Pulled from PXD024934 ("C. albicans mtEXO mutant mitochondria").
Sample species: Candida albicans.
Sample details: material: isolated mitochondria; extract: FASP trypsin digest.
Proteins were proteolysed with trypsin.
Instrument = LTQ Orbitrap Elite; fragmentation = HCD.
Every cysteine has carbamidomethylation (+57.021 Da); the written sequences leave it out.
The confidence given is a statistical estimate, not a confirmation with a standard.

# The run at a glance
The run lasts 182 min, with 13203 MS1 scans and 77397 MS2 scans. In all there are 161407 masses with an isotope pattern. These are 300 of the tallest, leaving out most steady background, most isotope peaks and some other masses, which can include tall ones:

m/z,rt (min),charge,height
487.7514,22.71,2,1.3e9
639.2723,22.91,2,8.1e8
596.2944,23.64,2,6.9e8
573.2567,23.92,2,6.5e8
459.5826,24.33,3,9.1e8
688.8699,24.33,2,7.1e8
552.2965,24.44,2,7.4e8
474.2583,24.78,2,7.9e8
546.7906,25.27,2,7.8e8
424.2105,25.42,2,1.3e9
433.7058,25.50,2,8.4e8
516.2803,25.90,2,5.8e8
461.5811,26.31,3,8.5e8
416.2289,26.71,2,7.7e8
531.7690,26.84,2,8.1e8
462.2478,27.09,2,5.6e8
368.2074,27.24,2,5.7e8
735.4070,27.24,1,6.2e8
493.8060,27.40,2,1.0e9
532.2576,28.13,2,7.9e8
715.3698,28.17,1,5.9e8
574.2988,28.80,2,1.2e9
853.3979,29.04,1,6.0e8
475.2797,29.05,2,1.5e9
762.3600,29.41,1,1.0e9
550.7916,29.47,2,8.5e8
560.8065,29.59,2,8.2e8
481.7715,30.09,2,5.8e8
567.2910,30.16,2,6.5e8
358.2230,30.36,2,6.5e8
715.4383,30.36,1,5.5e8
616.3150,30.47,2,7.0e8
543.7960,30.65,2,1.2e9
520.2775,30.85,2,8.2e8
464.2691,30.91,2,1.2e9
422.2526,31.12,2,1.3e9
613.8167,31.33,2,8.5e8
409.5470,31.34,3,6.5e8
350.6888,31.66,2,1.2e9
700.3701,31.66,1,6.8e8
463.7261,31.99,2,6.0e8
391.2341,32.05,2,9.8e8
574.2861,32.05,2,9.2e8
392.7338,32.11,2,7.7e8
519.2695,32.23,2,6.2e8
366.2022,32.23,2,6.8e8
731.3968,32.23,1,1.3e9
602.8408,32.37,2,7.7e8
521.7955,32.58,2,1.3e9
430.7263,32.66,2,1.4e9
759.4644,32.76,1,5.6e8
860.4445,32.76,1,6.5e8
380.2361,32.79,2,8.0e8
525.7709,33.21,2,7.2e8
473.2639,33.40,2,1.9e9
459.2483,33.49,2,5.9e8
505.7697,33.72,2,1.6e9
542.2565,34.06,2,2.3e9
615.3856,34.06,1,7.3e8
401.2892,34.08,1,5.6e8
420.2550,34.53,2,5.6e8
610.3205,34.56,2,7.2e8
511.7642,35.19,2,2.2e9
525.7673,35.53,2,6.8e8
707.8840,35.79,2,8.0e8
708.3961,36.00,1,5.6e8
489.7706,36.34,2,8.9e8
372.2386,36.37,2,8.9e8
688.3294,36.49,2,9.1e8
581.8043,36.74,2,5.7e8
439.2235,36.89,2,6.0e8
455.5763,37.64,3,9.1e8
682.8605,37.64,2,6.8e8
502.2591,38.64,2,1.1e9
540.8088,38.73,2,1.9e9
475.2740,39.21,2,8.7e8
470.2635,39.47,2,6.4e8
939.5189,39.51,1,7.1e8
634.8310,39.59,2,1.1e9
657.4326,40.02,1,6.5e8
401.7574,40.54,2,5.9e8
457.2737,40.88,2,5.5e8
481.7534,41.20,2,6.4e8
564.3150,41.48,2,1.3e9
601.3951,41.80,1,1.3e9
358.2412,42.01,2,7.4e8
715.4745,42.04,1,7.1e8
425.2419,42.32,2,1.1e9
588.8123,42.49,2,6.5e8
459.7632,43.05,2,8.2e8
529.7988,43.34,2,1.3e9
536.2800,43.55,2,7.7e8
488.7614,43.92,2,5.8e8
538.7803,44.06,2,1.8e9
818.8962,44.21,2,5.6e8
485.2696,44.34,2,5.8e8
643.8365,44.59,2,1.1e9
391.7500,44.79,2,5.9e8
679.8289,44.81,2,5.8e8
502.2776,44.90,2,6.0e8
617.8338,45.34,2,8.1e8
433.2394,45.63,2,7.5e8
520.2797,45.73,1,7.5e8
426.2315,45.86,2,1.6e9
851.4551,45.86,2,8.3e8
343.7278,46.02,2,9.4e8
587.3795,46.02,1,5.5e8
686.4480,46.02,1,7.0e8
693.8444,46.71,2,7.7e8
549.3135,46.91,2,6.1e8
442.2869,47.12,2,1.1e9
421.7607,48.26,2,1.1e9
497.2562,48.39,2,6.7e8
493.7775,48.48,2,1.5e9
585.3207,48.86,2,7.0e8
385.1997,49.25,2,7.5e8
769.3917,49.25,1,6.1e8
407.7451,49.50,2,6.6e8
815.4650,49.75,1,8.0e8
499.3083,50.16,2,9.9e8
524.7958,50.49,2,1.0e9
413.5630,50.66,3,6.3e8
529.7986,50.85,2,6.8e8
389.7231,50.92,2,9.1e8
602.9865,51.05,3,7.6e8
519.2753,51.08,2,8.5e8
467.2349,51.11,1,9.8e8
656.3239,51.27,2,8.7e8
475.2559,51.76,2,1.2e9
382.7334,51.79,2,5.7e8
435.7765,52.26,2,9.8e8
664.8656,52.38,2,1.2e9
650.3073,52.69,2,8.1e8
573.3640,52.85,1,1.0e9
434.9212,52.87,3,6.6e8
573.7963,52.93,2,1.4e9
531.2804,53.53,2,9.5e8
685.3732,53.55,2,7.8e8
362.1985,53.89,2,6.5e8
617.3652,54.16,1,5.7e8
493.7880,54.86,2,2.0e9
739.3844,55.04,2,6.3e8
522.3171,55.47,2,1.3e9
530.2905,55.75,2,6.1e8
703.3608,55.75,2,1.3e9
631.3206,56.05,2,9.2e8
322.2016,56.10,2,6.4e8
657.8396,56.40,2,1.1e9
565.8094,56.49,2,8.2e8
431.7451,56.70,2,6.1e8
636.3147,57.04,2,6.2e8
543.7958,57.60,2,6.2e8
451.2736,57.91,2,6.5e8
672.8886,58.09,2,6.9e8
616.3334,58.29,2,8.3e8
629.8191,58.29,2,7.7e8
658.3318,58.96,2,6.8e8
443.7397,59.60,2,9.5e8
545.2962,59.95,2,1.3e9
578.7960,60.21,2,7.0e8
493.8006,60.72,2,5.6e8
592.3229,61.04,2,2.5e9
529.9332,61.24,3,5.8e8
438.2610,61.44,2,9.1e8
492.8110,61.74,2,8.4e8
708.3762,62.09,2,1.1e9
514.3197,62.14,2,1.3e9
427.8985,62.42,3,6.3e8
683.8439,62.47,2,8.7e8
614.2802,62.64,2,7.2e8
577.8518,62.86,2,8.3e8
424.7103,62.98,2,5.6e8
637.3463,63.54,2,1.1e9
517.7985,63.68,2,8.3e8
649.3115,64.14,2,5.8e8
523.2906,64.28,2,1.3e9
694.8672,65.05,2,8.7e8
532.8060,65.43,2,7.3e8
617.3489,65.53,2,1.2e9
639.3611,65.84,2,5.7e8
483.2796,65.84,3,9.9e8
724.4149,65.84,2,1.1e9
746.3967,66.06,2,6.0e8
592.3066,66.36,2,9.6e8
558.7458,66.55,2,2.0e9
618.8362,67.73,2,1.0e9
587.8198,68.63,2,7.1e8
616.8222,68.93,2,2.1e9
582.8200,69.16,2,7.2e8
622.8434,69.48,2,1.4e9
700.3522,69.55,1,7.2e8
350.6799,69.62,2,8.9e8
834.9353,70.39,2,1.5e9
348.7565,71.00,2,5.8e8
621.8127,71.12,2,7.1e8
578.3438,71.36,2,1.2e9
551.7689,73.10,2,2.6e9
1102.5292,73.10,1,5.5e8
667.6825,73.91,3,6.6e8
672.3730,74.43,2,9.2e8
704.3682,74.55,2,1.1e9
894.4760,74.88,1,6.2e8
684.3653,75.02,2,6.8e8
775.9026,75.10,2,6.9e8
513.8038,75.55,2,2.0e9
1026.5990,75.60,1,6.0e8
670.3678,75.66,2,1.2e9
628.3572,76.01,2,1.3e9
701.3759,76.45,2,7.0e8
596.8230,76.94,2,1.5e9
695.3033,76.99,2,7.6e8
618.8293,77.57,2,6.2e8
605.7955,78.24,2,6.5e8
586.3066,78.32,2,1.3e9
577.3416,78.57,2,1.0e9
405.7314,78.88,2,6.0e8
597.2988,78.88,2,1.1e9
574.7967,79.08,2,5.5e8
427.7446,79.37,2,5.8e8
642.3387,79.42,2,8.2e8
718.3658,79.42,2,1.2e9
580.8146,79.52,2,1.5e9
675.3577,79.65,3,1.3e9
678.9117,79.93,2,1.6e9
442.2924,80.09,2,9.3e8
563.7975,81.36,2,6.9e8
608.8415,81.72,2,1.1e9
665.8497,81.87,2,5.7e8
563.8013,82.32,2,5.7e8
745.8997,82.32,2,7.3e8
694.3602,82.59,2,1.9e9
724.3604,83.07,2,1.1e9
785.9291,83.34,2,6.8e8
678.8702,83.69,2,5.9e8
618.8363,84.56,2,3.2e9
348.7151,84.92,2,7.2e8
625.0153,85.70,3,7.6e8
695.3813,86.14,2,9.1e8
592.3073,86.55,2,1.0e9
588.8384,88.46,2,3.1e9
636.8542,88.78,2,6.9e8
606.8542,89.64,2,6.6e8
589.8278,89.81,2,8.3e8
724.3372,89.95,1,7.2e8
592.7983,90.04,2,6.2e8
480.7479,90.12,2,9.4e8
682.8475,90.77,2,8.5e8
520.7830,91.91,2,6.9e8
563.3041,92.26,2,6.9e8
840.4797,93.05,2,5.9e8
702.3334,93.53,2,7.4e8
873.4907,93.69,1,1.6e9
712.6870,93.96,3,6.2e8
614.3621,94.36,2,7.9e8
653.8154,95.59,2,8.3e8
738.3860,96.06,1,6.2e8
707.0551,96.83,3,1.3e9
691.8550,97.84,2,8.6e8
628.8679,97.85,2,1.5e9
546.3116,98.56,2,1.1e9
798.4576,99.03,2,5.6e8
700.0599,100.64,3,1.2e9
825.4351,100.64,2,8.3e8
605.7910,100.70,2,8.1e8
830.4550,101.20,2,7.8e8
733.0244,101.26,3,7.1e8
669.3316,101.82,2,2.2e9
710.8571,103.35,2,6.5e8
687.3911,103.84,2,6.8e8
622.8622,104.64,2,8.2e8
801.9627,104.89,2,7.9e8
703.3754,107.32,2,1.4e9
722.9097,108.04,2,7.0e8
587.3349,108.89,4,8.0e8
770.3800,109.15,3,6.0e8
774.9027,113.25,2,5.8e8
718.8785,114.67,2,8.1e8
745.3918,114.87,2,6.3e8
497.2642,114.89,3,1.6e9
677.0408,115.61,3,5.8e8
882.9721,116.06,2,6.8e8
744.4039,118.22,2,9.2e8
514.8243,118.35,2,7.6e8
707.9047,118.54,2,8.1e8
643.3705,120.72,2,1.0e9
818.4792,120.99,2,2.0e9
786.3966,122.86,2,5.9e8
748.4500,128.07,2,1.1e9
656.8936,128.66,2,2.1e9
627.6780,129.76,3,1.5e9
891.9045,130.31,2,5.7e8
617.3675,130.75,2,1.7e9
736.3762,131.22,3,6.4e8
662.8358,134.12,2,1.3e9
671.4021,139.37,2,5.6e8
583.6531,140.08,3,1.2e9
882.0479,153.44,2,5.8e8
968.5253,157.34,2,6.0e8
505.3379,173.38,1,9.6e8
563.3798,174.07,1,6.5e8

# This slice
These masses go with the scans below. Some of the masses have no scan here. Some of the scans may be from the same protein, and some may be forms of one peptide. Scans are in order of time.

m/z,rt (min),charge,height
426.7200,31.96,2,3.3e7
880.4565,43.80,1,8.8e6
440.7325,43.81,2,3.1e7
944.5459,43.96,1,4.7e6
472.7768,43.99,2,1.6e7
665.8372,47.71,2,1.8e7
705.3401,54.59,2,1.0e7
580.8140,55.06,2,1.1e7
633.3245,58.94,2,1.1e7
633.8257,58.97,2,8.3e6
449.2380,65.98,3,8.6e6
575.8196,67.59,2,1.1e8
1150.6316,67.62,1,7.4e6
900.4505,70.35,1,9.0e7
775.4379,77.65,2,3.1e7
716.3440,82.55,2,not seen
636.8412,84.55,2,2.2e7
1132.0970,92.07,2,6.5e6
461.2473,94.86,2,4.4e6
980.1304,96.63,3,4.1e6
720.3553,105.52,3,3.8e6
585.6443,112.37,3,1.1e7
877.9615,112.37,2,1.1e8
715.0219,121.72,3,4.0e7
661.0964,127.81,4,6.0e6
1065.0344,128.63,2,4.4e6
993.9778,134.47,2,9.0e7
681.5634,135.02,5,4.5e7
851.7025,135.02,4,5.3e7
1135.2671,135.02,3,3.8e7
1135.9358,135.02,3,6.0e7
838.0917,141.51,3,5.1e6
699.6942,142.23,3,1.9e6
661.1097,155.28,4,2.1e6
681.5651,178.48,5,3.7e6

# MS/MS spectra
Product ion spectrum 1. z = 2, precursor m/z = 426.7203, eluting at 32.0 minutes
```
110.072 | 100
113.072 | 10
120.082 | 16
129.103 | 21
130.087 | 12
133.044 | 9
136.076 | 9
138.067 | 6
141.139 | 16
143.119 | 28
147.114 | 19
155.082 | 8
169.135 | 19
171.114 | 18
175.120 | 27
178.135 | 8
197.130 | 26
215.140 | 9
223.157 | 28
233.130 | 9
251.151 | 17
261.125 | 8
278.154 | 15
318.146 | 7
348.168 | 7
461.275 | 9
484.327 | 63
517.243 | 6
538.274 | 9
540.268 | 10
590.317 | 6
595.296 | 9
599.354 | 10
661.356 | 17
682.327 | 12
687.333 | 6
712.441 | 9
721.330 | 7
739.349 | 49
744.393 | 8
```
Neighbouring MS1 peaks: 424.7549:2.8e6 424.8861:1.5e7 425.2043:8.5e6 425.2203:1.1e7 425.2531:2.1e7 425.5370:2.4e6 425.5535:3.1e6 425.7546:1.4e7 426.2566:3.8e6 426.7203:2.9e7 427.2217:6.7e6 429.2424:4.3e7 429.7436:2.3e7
Fragment annotation:
739.349  y7
143.119  a2
129.103  y1-H2O
147.114  y1
171.114  b2
278.154  y2
130.087  y1-NH3
682.327  y6
595.296  y5
538.274  y4
136.076  imm(Y)
261.125  y2-NH3
318.146  int GPY
Assignment: IGSGPYMK
Confidence: near certain

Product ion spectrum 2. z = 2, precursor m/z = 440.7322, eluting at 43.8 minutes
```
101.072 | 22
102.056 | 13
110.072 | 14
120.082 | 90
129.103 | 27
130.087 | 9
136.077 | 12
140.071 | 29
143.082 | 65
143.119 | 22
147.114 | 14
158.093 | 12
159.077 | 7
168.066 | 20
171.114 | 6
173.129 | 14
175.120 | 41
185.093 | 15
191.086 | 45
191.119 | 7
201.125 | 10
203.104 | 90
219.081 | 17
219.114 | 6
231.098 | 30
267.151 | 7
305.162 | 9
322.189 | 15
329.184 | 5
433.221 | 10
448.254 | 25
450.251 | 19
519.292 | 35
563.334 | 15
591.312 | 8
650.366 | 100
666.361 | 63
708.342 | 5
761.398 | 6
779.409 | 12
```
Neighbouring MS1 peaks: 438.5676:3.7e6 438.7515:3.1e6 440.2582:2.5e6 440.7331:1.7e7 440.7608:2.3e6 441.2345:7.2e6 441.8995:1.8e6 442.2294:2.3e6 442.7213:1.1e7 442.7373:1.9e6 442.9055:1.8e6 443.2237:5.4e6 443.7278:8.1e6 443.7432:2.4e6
Fragment annotation:
650.366  y5
120.082  imm(F)
203.104  a2
175.120  y1
231.098  b2
101.072  imm(Q)
450.251  y3
322.189  y2
563.334  y4
173.129  int SL-CO
102.056  imm(E)
779.409  y6
158.093  y1-NH3
201.125  int SL
433.221  y3-NH3
305.162  y2-NH3
761.398  y6-H2O
329.184  int SLQ
Assignment: TESLQFR
Confidence: near certain

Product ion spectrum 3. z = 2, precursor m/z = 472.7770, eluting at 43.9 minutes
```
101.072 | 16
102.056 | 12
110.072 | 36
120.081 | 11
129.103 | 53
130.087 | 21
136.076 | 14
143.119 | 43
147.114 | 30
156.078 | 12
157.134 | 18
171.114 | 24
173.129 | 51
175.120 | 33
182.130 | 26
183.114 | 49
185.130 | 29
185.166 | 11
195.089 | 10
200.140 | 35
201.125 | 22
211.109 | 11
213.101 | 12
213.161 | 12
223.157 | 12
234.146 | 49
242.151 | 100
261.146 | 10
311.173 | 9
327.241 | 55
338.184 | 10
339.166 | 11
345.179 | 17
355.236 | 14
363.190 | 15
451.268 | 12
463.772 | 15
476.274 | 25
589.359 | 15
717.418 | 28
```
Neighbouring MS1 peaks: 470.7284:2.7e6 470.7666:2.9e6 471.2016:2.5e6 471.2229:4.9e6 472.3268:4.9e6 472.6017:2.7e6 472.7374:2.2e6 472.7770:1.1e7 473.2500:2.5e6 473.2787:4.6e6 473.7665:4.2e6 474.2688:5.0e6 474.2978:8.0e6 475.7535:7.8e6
Fragment annotation:
242.151  int GAI
129.103  y1-H2O
234.146  y2
200.140  a2
147.114  y1
717.418  y7
476.274  y4
130.087  y1-NH3
345.179  y3-H2O
101.072  a1
589.359  y5
463.772  parent-H2O++
363.190  y3
355.236  int GAIL
102.056  imm(E)
451.268  b5-H2O
211.109  b2-NH3
339.166  b4-NH3
338.184  b4-H2O
Assignment: QVGAILESK
Confidence: near certain

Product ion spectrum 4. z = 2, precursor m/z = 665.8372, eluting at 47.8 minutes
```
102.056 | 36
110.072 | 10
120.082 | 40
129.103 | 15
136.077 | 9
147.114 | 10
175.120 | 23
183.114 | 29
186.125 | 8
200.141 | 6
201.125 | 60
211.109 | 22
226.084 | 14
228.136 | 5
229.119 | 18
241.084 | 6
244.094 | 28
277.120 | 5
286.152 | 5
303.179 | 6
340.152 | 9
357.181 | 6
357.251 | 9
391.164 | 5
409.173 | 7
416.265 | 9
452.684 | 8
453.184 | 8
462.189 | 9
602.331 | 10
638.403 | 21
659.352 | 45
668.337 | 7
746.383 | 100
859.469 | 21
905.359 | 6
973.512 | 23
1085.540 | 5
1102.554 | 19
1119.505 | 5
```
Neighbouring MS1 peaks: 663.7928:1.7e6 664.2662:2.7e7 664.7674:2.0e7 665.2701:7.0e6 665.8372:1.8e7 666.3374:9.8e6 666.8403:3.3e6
Fragment annotation:
746.383  y7
201.125  a2
659.352  y6
102.056  a1
244.094  int EN
973.512  y9
175.120  y1
211.109  b2-H2O
859.469  y8
1102.554  y10
229.119  b2
226.084  int EN-H2O
602.331  y5
340.152  b3-H2O
416.265  y3
303.179  y2
357.181  int ENL
200.141  int NL-CO
286.152  y2-NH3
228.136  int NL
Assignment: EVENLSGGELQR
Confidence: near certain

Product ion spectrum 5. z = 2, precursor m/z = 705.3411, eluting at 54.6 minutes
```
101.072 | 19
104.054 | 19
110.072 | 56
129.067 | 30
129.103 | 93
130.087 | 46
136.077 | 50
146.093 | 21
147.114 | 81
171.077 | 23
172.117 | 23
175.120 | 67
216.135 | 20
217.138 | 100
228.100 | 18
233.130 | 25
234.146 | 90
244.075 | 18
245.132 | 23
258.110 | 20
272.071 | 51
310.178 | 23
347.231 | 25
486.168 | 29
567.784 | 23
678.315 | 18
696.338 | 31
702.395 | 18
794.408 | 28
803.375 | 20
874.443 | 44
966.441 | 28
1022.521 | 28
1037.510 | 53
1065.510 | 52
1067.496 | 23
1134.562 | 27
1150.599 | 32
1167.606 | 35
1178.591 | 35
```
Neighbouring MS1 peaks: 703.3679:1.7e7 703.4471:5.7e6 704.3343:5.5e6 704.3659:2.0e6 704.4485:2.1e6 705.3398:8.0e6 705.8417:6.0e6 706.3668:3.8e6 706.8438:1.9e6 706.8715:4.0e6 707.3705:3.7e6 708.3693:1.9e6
Fragment annotation:
129.103  y1-H2O
147.114  y1
272.071  b2-NH3
136.077  imm(Y)
130.087  y1-NH3
696.338  parent-H2O++
486.168  b4-NH3
1022.521  y8
794.408  y6
310.178  y2
101.072  a1
678.315  y5-NH3
Assignment: QCVDIVQQEYK
Confidence: very likely

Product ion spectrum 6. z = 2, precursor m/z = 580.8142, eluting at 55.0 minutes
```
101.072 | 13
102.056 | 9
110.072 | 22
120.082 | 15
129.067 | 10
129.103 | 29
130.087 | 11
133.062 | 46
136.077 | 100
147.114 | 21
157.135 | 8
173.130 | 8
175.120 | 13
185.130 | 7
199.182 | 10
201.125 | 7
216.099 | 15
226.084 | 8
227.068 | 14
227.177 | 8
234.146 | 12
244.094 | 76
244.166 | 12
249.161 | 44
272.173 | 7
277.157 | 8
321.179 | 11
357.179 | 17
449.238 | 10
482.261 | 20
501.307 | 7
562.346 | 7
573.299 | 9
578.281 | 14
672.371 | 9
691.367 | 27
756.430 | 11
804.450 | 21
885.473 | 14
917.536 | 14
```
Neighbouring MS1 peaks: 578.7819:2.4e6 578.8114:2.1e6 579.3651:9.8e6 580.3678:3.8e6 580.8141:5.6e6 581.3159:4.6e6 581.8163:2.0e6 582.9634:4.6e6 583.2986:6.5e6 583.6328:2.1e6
Fragment annotation:
244.094  b2
129.103  y1-H2O
691.367  y6
804.450  y7
147.114  y1
357.179  b3
216.099  a2
917.536  y8
227.068  b2-NH3
578.281  y5
101.072  imm(Q)
234.146  y2
130.087  y1-NH3
321.179  y3
449.238  y4
102.056  imm(E)
226.084  b2-H2O
Assignment: DQLLLEQSSK
Confidence: near certain

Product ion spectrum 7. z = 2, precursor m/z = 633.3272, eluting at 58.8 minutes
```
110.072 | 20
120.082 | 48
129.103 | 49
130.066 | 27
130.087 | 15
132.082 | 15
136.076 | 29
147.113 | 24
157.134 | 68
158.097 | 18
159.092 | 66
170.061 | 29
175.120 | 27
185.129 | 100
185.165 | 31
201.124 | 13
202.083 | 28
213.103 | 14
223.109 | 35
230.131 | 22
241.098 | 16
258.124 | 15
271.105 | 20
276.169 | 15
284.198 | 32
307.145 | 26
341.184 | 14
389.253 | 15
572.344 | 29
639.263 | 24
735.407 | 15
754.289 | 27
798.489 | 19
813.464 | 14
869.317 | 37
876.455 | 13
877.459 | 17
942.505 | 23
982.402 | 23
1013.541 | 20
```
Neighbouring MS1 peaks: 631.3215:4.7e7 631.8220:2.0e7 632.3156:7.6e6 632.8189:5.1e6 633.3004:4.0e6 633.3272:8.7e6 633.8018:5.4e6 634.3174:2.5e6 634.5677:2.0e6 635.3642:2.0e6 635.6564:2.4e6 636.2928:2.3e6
Fragment annotation:
129.103  y1-H2O
136.076  imm(Y)
572.344  y5
202.083  b2
147.113  y1
271.105  b3-H2O
130.087  y1-NH3
735.407  y6
Assignment: SNSLEYPSLQK
Confidence: very likely

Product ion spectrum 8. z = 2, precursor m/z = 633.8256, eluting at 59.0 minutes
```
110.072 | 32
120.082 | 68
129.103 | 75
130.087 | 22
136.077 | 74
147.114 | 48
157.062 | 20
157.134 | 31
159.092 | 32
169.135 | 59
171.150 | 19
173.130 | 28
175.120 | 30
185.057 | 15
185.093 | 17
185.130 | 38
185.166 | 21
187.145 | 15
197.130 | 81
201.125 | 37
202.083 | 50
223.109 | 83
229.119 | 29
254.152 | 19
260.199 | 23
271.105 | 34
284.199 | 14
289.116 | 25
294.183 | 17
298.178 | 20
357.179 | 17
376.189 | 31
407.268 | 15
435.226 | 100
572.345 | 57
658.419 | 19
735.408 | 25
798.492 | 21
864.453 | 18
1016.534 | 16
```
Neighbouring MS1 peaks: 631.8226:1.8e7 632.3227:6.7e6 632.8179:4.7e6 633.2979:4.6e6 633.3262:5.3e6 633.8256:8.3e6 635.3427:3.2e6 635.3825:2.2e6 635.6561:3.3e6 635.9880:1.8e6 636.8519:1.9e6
Fragment annotation:
129.103  y1-H2O
136.077  imm(Y)
572.345  y5
202.083  b2
147.114  y1
271.105  b3-H2O
289.116  b3
735.408  y6
130.087  y1-NH3
298.178  int PSL
864.453  y7
185.057  b2-NH3
Assignment: SNSLEYPSLQK picked at isotope +1
Confidence: near certain

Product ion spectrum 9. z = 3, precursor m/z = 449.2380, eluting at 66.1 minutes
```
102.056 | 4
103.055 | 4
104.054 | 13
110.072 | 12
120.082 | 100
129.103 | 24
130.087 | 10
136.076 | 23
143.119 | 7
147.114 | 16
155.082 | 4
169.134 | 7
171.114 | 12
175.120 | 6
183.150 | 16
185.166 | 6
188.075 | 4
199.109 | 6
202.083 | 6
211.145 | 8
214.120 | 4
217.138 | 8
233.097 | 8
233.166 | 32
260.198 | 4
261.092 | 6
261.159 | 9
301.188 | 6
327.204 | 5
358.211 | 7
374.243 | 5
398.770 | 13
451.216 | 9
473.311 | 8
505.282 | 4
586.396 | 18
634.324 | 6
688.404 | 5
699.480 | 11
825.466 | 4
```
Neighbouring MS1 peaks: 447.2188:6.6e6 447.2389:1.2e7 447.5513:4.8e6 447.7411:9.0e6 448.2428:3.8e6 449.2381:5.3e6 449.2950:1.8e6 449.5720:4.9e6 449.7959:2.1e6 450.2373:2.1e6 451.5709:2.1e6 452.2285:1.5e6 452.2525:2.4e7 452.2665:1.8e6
Fragment annotation:
120.082  imm(F)
233.166  a2
129.103  y1-H2O
147.114  y1
104.054  imm(M)
110.072  imm(H)
130.087  y1-NH3
261.159  b2
233.097  int ME-CO
261.092  int ME
214.120  int VN
102.056  imm(E)
825.466  y7
Assignment: FLMETLNHVNK
Confidence: very likely
Probable second peptide in the scan: TPIIVNLK, 2+, precursor 449.29. Ions: b2 199.109, y2 260.198, y3 374.243, y4 473.311, y5 586.396, y6 699.480

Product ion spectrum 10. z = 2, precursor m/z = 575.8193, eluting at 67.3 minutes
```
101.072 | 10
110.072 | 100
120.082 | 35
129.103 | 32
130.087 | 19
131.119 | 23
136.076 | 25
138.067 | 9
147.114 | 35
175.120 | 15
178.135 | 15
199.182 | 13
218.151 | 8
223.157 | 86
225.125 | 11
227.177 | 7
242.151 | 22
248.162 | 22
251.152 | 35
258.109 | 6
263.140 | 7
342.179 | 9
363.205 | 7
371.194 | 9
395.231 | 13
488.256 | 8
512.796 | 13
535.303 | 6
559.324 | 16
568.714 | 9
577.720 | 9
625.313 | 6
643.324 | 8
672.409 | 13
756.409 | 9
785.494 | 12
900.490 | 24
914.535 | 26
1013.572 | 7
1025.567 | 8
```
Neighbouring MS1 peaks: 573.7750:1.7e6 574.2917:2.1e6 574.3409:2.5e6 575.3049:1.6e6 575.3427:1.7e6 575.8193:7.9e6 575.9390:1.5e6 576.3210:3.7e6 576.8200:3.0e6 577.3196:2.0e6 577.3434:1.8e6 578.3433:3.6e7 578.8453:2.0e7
Fragment annotation:
110.072  imm(H)
223.157  a2
147.114  y1
120.082  imm(F)
251.152  b2
129.103  y1-H2O
136.076  imm(Y)
900.490  y8
248.162  y2
130.087  y1-NH3
395.231  y3
756.409  b7
643.324  b6
1013.572  y9
625.313  b6-H2O
Assignment: HIGYATLFTK
Confidence: near certain

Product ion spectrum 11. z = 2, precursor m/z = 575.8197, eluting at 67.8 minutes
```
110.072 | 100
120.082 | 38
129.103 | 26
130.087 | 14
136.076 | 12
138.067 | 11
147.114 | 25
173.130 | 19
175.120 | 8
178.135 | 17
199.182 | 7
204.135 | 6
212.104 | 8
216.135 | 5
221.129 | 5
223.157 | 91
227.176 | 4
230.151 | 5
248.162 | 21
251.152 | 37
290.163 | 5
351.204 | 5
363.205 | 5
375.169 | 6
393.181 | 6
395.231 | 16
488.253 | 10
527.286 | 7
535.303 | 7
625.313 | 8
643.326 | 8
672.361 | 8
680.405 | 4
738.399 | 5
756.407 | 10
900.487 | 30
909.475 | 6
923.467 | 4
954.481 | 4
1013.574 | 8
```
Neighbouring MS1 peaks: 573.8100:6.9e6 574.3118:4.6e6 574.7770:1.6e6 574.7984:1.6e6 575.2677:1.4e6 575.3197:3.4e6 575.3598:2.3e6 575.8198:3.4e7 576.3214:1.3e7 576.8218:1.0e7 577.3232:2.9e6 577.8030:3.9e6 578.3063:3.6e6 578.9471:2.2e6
The same precursor as scan 10. Shared peaks include scan 10's b2, b6, b7, y1, y2, y3, y8 and y9.
Fragment annotation:
110.072  imm(H)
223.157  a2
120.082  imm(F)
251.152  b2
900.487  y8
129.103  y1-H2O
147.114  y1
248.162  y2
395.231  y3
130.087  y1-NH3
136.076  imm(Y)
756.407  b7
625.313  b6-H2O
1013.574  y9
643.326  b6
393.181  int GYAT
738.399  b7-H2O
290.163  b3-H2O
230.151  y2-H2O
680.405  y6
Assignment: HIGYATLFTK
Confidence: near certain

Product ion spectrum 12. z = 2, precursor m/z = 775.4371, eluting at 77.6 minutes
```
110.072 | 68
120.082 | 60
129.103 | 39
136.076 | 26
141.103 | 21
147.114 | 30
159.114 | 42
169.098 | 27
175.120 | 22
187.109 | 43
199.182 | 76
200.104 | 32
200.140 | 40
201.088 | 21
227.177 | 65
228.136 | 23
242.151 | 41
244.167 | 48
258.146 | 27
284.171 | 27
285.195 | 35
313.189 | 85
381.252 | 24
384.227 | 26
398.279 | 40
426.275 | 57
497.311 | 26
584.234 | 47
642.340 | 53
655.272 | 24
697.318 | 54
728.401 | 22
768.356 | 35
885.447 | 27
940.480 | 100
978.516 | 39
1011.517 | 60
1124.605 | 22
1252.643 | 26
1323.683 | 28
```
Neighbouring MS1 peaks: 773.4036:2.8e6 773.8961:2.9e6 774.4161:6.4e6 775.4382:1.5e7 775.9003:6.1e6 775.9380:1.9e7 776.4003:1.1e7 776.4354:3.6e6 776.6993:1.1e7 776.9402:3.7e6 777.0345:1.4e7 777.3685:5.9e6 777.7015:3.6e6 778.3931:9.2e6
Fragment annotation:
940.480  y9
313.189  int LAGA
199.182  a2
227.177  b2
1011.517  y10
426.275  b5
244.167  y2
584.234  int PDGGQE
242.151  int LAG
398.279  a5
129.103  y1-H2O
200.104  int AGA
147.114  y1
1323.683  y14
728.401  y7
1124.605  y11
Assignment: LLAGAIAPDGGQEIPK
Confidence: near certain

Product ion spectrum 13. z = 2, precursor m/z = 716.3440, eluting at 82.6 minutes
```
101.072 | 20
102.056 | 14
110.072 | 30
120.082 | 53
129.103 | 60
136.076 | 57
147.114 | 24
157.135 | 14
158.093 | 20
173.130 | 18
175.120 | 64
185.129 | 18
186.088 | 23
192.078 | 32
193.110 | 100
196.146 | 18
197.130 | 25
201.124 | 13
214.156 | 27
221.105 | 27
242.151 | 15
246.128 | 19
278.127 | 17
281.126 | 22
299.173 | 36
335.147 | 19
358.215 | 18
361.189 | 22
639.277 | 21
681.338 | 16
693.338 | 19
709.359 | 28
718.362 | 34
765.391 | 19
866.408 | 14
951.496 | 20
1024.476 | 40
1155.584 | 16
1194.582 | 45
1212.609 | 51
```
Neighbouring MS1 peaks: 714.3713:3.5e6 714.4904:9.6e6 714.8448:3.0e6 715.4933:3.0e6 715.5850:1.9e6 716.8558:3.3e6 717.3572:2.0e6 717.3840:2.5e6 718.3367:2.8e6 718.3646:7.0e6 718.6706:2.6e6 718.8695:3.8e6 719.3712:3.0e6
Fragment annotation: none made
Assignment: none found

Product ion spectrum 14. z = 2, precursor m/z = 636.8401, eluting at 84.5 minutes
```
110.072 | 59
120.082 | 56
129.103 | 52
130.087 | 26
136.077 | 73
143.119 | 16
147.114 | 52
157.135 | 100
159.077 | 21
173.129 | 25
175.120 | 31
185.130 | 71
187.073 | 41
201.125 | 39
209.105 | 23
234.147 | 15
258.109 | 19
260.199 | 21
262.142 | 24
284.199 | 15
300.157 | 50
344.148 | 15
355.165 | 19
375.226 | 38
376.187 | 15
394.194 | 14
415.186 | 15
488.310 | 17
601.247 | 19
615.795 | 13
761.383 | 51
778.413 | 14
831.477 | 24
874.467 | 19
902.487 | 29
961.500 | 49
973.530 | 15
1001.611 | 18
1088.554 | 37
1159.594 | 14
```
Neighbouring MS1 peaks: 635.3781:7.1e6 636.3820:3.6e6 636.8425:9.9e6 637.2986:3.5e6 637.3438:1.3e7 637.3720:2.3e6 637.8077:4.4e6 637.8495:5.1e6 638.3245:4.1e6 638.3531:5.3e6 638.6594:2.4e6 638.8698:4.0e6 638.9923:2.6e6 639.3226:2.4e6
Fragment annotation:
157.135  a2
185.130  b2
129.103  y1-H2O
147.114  y1
300.157  b3
375.226  y3
1088.554  y10
902.487  y8
130.087  y1-NH3
262.142  y2
258.109  int ADA
488.310  y4
973.530  y9
415.186  int ADDL
344.148  int DDL
1159.594  y11
Assignment: LADAADDLILDK
Confidence: near certain

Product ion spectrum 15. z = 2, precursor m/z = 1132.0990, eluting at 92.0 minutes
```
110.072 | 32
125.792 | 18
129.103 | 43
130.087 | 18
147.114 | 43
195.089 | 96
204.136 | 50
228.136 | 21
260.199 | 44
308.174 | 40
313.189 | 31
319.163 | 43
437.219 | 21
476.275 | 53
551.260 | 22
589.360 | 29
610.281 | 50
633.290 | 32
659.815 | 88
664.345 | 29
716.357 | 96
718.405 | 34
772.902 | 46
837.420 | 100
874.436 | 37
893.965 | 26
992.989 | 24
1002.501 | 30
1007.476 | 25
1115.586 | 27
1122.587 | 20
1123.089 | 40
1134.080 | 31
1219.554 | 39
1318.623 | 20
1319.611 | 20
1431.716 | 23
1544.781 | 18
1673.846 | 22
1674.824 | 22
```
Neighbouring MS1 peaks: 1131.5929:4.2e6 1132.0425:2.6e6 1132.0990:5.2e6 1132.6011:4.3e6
Fragment annotation:
837.420  b15++
195.089  int HG
716.357  b13++
659.815  b12++
476.275  y4
610.281  b11++
772.902  b14++
260.199  y2
129.103  y1-H2O
147.114  y1
1123.089  parent-NH3++
1219.554  b11
718.405  y6
110.072  imm(H)
589.360  y5
893.965  b16++
1007.476  b9
992.989  b18-H2O++
1431.716  b13
1673.846  b15
228.136  b2
1122.587  parent-H2O++
1318.623  b12
130.087  y1-NH3
1544.781  b14
Assignment: VQAHGDRENPDVLIEISEIK picked at isotope +1
Confidence: near certain

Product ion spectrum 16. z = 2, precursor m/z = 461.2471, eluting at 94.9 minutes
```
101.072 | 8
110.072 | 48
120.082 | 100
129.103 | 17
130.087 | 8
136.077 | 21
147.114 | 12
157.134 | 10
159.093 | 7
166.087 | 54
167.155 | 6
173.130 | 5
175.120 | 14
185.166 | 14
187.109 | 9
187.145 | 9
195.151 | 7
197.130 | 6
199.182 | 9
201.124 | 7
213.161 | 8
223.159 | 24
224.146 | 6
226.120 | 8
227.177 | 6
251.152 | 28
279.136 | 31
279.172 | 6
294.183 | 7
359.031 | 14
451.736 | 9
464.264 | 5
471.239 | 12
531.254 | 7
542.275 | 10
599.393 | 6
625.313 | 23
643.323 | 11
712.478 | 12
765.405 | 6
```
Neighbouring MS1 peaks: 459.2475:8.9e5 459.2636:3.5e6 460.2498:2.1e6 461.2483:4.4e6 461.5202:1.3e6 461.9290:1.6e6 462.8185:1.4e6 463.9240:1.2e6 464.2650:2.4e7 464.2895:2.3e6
Against scan 10, this peptide measures about 229.14 Da lighter. The peaks in common include that scan's b2 and b6. Moved by the same mass: scan 10's y3 to 166.087 (y1 here).
Fragment annotation:
120.082  imm(F)
166.087  y1
110.072  imm(H)
251.152  b2
223.159  a2
625.313  b6-H2O
136.077  imm(Y)
471.239  b4
643.323  b6
542.275  b5
279.172  y2
Assignment: HIGYATLF
Confidence: near certain

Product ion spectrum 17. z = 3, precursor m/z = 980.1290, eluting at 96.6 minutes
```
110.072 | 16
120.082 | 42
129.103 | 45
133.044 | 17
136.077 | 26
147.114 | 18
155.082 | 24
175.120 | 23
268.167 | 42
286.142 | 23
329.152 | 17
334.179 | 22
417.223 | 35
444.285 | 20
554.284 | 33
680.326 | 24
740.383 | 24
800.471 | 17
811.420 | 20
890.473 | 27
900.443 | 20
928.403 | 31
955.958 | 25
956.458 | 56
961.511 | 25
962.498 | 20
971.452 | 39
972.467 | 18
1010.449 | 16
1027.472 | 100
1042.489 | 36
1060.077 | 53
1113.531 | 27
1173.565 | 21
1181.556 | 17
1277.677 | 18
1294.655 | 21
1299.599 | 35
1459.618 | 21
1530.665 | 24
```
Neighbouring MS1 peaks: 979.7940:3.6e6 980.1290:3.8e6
Fragment annotation:
129.103  y1-H2O
120.082  imm(F)
1299.599  y12
1113.531  y10
147.114  y1
133.044  imm(C(cam))
Assignment: VEAGDFTNSEILVMMGENGTGKTTFCK picked at isotope +2
Confidence: toss-up

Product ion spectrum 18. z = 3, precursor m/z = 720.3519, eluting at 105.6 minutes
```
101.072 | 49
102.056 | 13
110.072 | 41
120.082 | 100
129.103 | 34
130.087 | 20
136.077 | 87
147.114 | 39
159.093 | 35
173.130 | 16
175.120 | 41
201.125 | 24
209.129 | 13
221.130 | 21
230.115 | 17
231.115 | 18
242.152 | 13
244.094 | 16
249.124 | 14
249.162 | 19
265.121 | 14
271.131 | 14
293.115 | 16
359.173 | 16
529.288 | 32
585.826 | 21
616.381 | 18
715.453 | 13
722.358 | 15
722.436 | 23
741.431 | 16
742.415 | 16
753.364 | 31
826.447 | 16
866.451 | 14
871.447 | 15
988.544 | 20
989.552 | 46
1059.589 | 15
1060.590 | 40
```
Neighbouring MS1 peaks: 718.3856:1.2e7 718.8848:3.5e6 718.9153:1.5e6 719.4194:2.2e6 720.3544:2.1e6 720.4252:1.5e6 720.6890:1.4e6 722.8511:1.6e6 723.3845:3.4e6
Fragment annotation:
101.072  imm(Q)
175.120  y1
159.093  imm(W)
529.288  y4
826.447  b7
871.447  y7
102.056  imm(E)
Assignment: RLEEIGQM[+15.9949]WEENVPAWR
Confidence: very likely

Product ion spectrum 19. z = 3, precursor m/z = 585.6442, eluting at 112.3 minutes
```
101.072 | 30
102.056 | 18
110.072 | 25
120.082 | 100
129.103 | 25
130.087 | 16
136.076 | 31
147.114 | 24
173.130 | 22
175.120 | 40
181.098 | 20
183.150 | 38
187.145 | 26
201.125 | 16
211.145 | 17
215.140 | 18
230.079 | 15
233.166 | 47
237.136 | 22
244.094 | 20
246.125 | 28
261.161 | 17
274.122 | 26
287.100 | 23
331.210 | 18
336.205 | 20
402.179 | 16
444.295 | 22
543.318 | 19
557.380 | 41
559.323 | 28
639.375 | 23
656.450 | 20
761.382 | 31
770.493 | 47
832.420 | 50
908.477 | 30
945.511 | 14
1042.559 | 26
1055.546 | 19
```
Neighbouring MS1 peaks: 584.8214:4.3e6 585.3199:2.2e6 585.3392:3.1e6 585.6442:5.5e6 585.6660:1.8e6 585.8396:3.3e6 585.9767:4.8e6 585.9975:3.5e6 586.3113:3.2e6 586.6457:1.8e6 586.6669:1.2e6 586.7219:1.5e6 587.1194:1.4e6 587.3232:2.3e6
Fragment annotation:
832.420  y8
175.120  y1
761.382  y7
101.072  imm(Q)
246.125  a2
559.323  y5
1042.559  y10
274.122  b2
102.056  imm(E)
402.179  b3
945.511  y9
Assignment: SWQPTIPIASDAELAR
Confidence: near certain

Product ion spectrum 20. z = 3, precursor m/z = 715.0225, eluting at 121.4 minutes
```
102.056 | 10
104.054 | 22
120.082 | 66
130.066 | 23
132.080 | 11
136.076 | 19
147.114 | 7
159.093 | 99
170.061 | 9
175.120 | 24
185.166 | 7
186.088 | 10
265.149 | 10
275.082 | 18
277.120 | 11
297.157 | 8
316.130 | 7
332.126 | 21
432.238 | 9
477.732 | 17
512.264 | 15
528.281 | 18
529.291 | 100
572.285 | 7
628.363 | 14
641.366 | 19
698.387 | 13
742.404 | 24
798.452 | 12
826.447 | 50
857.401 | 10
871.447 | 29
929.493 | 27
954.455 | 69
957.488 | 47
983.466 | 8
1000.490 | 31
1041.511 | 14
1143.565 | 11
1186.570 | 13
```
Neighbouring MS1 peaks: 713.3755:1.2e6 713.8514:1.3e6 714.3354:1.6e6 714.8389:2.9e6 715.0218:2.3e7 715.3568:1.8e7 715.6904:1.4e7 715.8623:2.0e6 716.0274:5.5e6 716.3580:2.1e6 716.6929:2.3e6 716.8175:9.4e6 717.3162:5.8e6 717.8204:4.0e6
Compared with scan 18, this peptide measures about 15.99 Da lighter. Shared peaks include scan 18's b7, y1, y4 and y7.
Fragment annotation:
529.291  y4
159.093  imm(W)
826.447  b7
957.488  b8
1000.490  y8
871.447  y7
929.493  a8
175.120  y1
742.404  y6
104.054  imm(M)
641.366  b5
528.281  b4
512.264  y4-NH3
628.363  y5
1186.570  y9
698.387  b6
798.452  a7
1143.565  b9
186.088  int GQ
265.149  y4++
102.056  imm(E)
432.238  y3
983.466  y8-NH3
572.285  b9++
316.130  int WE
Assignment: RLEEIGQMWEENVPAWR
Confidence: near certain

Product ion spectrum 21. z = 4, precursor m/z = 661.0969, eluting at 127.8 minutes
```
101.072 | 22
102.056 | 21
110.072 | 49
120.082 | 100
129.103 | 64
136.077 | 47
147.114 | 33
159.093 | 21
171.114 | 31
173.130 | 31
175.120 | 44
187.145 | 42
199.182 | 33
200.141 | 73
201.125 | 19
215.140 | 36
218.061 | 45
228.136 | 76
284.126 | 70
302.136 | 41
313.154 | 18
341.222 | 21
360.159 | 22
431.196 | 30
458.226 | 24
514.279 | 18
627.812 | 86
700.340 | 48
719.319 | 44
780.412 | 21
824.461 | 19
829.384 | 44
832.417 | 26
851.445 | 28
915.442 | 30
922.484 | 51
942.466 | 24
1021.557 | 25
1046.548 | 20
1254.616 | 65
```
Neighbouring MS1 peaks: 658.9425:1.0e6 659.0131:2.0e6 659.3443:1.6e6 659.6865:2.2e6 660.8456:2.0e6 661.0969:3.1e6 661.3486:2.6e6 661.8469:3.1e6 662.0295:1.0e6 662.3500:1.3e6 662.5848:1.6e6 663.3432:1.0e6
Fragment annotation:
120.082  imm(F)
627.812  y11++
228.136  int IN
200.141  int IN-CO
1254.616  y11
110.072  imm(H)
700.340  y6
719.319  b6
175.120  y1
829.384  y7
187.145  int IT-CO
215.140  int IT
431.196  int PFDA
915.442  b8-H2O
832.417  b7
942.466  y8
458.226  b8-H2O++
360.159  b6++
341.222  int IIN
102.056  imm(E)
1046.548  b9
514.279  y4
313.154  y5-H2O++
Assignment: KCPFDAITIINLPTNLEGETTHR picked at isotope +1
Confidence: very likely

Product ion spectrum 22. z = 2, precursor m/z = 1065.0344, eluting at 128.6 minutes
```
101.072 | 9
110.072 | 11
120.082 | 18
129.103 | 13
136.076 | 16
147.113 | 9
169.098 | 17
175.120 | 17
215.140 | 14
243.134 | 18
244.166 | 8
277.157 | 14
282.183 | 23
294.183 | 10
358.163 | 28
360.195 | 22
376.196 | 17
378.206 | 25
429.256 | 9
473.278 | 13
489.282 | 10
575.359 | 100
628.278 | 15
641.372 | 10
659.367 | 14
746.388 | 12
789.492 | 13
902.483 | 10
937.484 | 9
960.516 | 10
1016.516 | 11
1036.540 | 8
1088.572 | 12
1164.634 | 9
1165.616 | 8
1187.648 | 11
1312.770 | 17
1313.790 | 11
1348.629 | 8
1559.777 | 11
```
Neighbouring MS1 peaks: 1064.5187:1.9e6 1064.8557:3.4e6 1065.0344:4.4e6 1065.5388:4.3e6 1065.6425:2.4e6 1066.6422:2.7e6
Fragment annotation:
358.163  b3
243.134  b2
175.120  y1
215.140  a2
1088.572  y10
746.388  y7
1187.648  y11
1559.777  y14
960.516  y9
101.072  imm(Q)
Assignment: IEDIVDQEVQTLSGGELQR
Confidence: very likely

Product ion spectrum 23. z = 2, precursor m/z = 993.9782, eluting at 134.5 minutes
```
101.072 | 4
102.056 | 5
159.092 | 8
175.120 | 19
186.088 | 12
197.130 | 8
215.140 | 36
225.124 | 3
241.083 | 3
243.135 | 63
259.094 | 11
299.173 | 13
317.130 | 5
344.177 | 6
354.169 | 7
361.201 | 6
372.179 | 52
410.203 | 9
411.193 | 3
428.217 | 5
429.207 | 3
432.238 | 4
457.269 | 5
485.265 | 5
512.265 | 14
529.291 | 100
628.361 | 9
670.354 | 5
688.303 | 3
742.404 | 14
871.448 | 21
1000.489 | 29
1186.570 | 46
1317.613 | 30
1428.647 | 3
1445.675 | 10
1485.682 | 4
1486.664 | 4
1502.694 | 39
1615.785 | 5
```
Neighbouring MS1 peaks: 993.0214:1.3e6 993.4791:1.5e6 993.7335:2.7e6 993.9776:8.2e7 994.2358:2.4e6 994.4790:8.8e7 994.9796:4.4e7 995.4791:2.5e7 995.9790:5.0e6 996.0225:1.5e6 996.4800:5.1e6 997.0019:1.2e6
Against scan 20, this peptide measures about 156.10 Da lighter. Shared peaks include scan 20's y1, y3, y4, y5, y6, y7, y8 and y9. Shifted by that mass: scan 20's b4 to 372.179 (b3 here), b5 to 485.265 (b4 here).
Fragment annotation:
529.291  y4
243.135  b2
372.179  b3
1186.570  y9
1502.694  y12
215.140  a2
1317.613  y10
1000.489  y8
871.448  y7
175.120  y1
512.265  y4-NH3
742.404  y6
299.173  int IGQ
186.088  int GQ
259.094  int EE
1445.675  y11
628.361  y5
159.092  imm(W)
197.130  int VP
354.169  b3-H2O
361.201  y2
102.056  imm(E)
485.265  b4
457.269  a4
428.217  int EIGQ
1615.785  y13
317.130  int GQM
432.238  y3
101.072  imm(Q)
1428.647  y11-NH3
241.083  int EE-H2O
225.124  b2-H2O
Assignment: LEEIGQMWEENVPAWR
Confidence: near certain

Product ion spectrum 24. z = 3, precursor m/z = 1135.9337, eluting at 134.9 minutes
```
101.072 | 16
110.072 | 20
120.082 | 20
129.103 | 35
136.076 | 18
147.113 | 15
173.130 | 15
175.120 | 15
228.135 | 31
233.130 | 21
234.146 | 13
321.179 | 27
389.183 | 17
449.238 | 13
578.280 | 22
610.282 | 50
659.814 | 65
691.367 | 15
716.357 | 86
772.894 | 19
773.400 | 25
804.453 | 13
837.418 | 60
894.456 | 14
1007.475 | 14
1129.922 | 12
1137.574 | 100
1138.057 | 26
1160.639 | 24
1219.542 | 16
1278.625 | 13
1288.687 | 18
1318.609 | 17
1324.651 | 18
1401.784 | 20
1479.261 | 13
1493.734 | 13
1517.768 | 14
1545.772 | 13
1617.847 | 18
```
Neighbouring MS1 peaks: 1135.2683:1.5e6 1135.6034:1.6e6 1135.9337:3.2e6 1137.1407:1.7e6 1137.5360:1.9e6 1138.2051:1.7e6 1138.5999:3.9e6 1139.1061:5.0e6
Fragment annotation:
716.357  b13++
659.814  b12++
837.418  b15++
610.282  b11++
129.103  y1-H2O
228.135  b2
321.179  y3
773.400  b14++ isotope
1160.639  y10
578.280  y5
110.072  imm(H)
1401.784  y12
772.894  b14++
1288.687  y11
1617.847  y14
1318.609  b12
1219.542  b11
101.072  imm(Q)
147.113  y1
691.367  y6
1007.475  b9
234.146  y2
449.238  y4
804.453  y7
Assignment: VQAHGDRENPDVLIEISEIKDQLLLEQSSK picked at isotope +2
Confidence: near certain

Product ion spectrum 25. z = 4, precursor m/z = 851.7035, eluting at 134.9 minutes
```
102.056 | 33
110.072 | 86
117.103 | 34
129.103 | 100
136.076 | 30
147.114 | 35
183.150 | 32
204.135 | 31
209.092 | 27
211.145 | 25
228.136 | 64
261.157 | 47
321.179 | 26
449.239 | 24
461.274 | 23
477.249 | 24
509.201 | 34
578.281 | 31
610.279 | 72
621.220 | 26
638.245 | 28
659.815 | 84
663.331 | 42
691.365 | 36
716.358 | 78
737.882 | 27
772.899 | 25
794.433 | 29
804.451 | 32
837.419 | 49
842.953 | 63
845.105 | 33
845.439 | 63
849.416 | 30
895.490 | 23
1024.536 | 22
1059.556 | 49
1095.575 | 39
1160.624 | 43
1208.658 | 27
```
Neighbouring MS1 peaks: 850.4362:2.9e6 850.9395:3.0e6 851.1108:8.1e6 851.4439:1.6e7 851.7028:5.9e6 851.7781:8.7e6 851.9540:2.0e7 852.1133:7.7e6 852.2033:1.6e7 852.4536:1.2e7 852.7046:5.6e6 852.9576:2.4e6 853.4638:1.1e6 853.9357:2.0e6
Compared with scan 6, the neutral mass is about 2243.17 Da heavier. Shared peaks include that scan's y1, y3, y4, y5, y6 and y7.
Fragment annotation:
129.103  y1-H2O
110.072  imm(H)
659.815  b12++
716.358  b13++
610.279  b11++
228.136  b2
1059.556  y28+++
837.419  b15++
1160.624  y10
691.365  y6
147.114  y1
102.056  imm(E)
804.451  y7
578.281  y5
321.179  y3
772.899  b14++
449.239  y4
Assignment: VQAHGDRENPDVLIEISEIKDQLLLEQSSK
Confidence: very likely

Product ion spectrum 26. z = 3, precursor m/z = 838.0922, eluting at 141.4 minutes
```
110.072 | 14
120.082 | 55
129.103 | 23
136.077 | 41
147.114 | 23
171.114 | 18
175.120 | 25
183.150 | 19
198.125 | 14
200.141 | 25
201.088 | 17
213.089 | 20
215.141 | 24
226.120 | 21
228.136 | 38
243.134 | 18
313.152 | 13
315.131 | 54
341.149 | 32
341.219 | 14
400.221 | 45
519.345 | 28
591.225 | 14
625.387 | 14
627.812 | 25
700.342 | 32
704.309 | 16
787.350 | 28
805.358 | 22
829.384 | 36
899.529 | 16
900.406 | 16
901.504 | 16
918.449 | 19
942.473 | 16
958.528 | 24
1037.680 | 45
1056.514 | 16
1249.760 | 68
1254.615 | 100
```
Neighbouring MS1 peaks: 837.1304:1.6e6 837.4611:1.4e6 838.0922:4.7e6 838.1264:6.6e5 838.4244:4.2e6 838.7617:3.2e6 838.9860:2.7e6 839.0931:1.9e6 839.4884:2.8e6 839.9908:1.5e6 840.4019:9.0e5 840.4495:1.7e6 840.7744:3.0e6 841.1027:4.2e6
Fragment annotation:
1254.615  y11
120.082  imm(F)
829.384  y7
700.342  y6
787.350  b7-H2O
175.120  y1
627.812  y11++
805.358  b7
918.449  b8
942.473  y8
704.309  b6
1056.514  y9
591.225  b5
110.072  imm(H)
341.219  int IIN
313.152  int PTN
Assignment: CPFDAITIINLPTNLEGETTHR
Confidence: very likely

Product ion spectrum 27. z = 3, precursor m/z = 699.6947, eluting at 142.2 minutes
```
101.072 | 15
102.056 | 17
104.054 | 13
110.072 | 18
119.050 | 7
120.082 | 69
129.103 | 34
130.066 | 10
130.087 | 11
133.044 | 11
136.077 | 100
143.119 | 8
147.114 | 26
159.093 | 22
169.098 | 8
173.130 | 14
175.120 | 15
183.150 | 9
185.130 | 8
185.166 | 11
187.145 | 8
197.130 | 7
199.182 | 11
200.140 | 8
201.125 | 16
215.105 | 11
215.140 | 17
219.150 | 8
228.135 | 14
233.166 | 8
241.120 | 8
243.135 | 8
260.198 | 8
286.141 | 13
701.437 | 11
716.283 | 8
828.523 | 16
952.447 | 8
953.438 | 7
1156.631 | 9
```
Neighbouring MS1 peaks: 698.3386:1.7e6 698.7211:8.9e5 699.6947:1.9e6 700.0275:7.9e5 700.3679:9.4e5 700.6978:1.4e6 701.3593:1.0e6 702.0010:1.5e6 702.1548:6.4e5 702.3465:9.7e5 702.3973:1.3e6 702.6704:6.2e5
Fragment annotation:
136.077  imm(Y)
129.103  y1-H2O
147.114  y1
102.056  imm(E)
828.523  y7
130.087  y1-NH3
260.198  y2
716.283  b6
Assignment: NEKNDDYNYILNVLELK
Confidence: very likely

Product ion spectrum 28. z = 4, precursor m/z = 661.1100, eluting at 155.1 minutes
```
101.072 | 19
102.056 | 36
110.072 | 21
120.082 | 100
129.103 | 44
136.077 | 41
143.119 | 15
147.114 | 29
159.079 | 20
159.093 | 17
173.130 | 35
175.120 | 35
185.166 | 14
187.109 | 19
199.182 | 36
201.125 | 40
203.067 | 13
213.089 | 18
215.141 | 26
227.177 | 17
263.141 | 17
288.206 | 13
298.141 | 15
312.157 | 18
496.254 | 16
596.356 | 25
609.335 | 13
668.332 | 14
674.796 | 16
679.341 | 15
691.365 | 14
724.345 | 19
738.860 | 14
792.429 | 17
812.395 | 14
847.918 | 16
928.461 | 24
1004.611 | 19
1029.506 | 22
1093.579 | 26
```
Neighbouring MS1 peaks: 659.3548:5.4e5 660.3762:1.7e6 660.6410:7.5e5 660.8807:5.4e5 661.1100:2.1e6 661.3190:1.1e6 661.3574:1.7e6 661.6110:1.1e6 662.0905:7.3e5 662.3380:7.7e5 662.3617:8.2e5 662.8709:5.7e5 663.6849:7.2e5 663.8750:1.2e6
Fragment annotation: none made
Assignment: unknown

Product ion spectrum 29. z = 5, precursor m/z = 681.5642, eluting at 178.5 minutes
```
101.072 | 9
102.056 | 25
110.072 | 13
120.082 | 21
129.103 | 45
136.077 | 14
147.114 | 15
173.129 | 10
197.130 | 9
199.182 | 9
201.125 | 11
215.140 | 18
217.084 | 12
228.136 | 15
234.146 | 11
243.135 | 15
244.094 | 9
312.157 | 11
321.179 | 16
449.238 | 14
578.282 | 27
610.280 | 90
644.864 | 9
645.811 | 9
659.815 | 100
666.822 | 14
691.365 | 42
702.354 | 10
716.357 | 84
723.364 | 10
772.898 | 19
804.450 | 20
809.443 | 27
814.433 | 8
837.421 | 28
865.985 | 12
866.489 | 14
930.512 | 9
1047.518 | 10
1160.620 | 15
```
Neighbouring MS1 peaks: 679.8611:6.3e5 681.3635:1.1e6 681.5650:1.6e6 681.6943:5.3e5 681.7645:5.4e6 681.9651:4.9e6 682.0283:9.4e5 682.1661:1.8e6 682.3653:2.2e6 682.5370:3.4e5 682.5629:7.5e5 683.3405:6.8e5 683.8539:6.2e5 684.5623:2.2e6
Same neutral mass as scan 25, in a different charge state, but 44 min later. Shared peaks include scan 25's b15++, y1, y3, y4, y5, y6, y7 and y10.
Fragment annotation:
659.815  b12++
610.280  b11++
716.357  b13++
129.103  y1-H2O
691.365  y6
837.421  b15++
809.443  y14++
578.282  y5
102.056  imm(E)
804.450  y7
772.898  b14++
215.140  int IE-CO
321.179  y3
228.136  b2
147.114  y1
243.135  int IE
1160.620  y10
449.238  y4
866.489  y15++ isotope
110.072  imm(H)
217.084  int SE
865.985  y15++
201.125  int IS
234.146  y2
312.157  int PDV
173.129  int IS-CO
244.094  int EN
644.864  y11++
101.072  imm(Q)
930.512  y16++
Assignment: VQAHGDRENPDVLIEISEIKDQLLLEQSSK
Confidence: near certain

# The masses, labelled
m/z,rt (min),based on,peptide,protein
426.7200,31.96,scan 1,IGSGPYMK,HGT2
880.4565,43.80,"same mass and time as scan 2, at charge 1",TESLQFR,RLI1
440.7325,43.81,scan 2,TESLQFR,RLI1
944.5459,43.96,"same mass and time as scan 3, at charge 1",QVGAILESK,RLI1
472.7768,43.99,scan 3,QVGAILESK,RLI1
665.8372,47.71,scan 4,EVENLSGGELQR,RLI1
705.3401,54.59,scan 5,QCVDIVQQEYK,UFE1
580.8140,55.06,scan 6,DQLLLEQSSK,HGT2
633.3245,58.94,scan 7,SNSLEYPSLQK,RLI1
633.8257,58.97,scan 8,SNSLEYPSLQK picked at isotope +1,RLI1
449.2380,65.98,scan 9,FLMETLNHVNK,UFE1
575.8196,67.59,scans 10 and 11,HIGYATLFTK,HGT2
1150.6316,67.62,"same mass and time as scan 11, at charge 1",HIGYATLFTK,HGT2
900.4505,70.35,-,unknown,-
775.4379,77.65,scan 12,LLAGAIAPDGGQEIPK,RLI1
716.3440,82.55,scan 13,unknown,-
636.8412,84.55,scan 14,LADAADDLILDK,RLI1
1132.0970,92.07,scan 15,VQAHGDRENPDVLIEISEIK picked at isotope +1,HGT2
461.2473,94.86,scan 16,HIGYATLF,HGT2
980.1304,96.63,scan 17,VEAGDFTNSEILVMMGENGTGKTTFCK picked at isotope +2 (uncertain),"RLI1, if the peptide is right"
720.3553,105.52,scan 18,RLEEIGQM[+15.9949]WEENVPAWR,HGT2
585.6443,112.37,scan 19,SWQPTIPIASDAELAR,HGT2
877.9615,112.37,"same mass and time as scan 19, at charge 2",SWQPTIPIASDAELAR,HGT2
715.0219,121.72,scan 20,RLEEIGQMWEENVPAWR,HGT2
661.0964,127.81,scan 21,KCPFDAITIINLPTNLEGETTHR picked at isotope +1,RLI1
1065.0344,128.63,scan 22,IEDIVDQEVQTLSGGELQR,RLI1
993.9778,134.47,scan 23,LEEIGQMWEENVPAWR,HGT2
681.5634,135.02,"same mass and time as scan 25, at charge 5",VQAHGDRENPDVLIEISEIKDQLLLEQSSK,HGT2
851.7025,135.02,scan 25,VQAHGDRENPDVLIEISEIKDQLLLEQSSK,HGT2
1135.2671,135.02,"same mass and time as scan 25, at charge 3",VQAHGDRENPDVLIEISEIKDQLLLEQSSK,HGT2
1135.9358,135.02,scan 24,VQAHGDRENPDVLIEISEIKDQLLLEQSSK picked at isotope +2,HGT2
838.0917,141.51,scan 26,CPFDAITIINLPTNLEGETTHR,RLI1
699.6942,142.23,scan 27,NEKNDDYNYILNVLELK,RLI1
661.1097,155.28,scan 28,unknown,-
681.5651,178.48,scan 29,VQAHGDRENPDVLIEISEIKDQLLLEQSSK,HGT2

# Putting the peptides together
- Scans 1, 6, 10, 11, 15, 16, 18, 19, 20, 23, 24, 25 and 29: 9 peptides of Hgt2p (HGT2, Q59VZ0). These scans cover residues 54-61, 234-273, 486-502 and 505-520 of its 545 residues.
- Scans 2, 3, 4, 7, 8, 12, 14, 21, 22, 26 and 27: 10 peptides of Translation initiation factor RLI1 (RLI1, Q5AI20). These scans cover residues 79-101, 202-227, 233-244, 346-375, 411-426 and 471-489 of its 622 residues. Scan 17 may belong here too.
- Scans 5 and 9: 2 peptides of Ufe1p (UFE1, A0A1D8PRK4). These scans cover residues 10-20 and 142-152 of its 306 residues.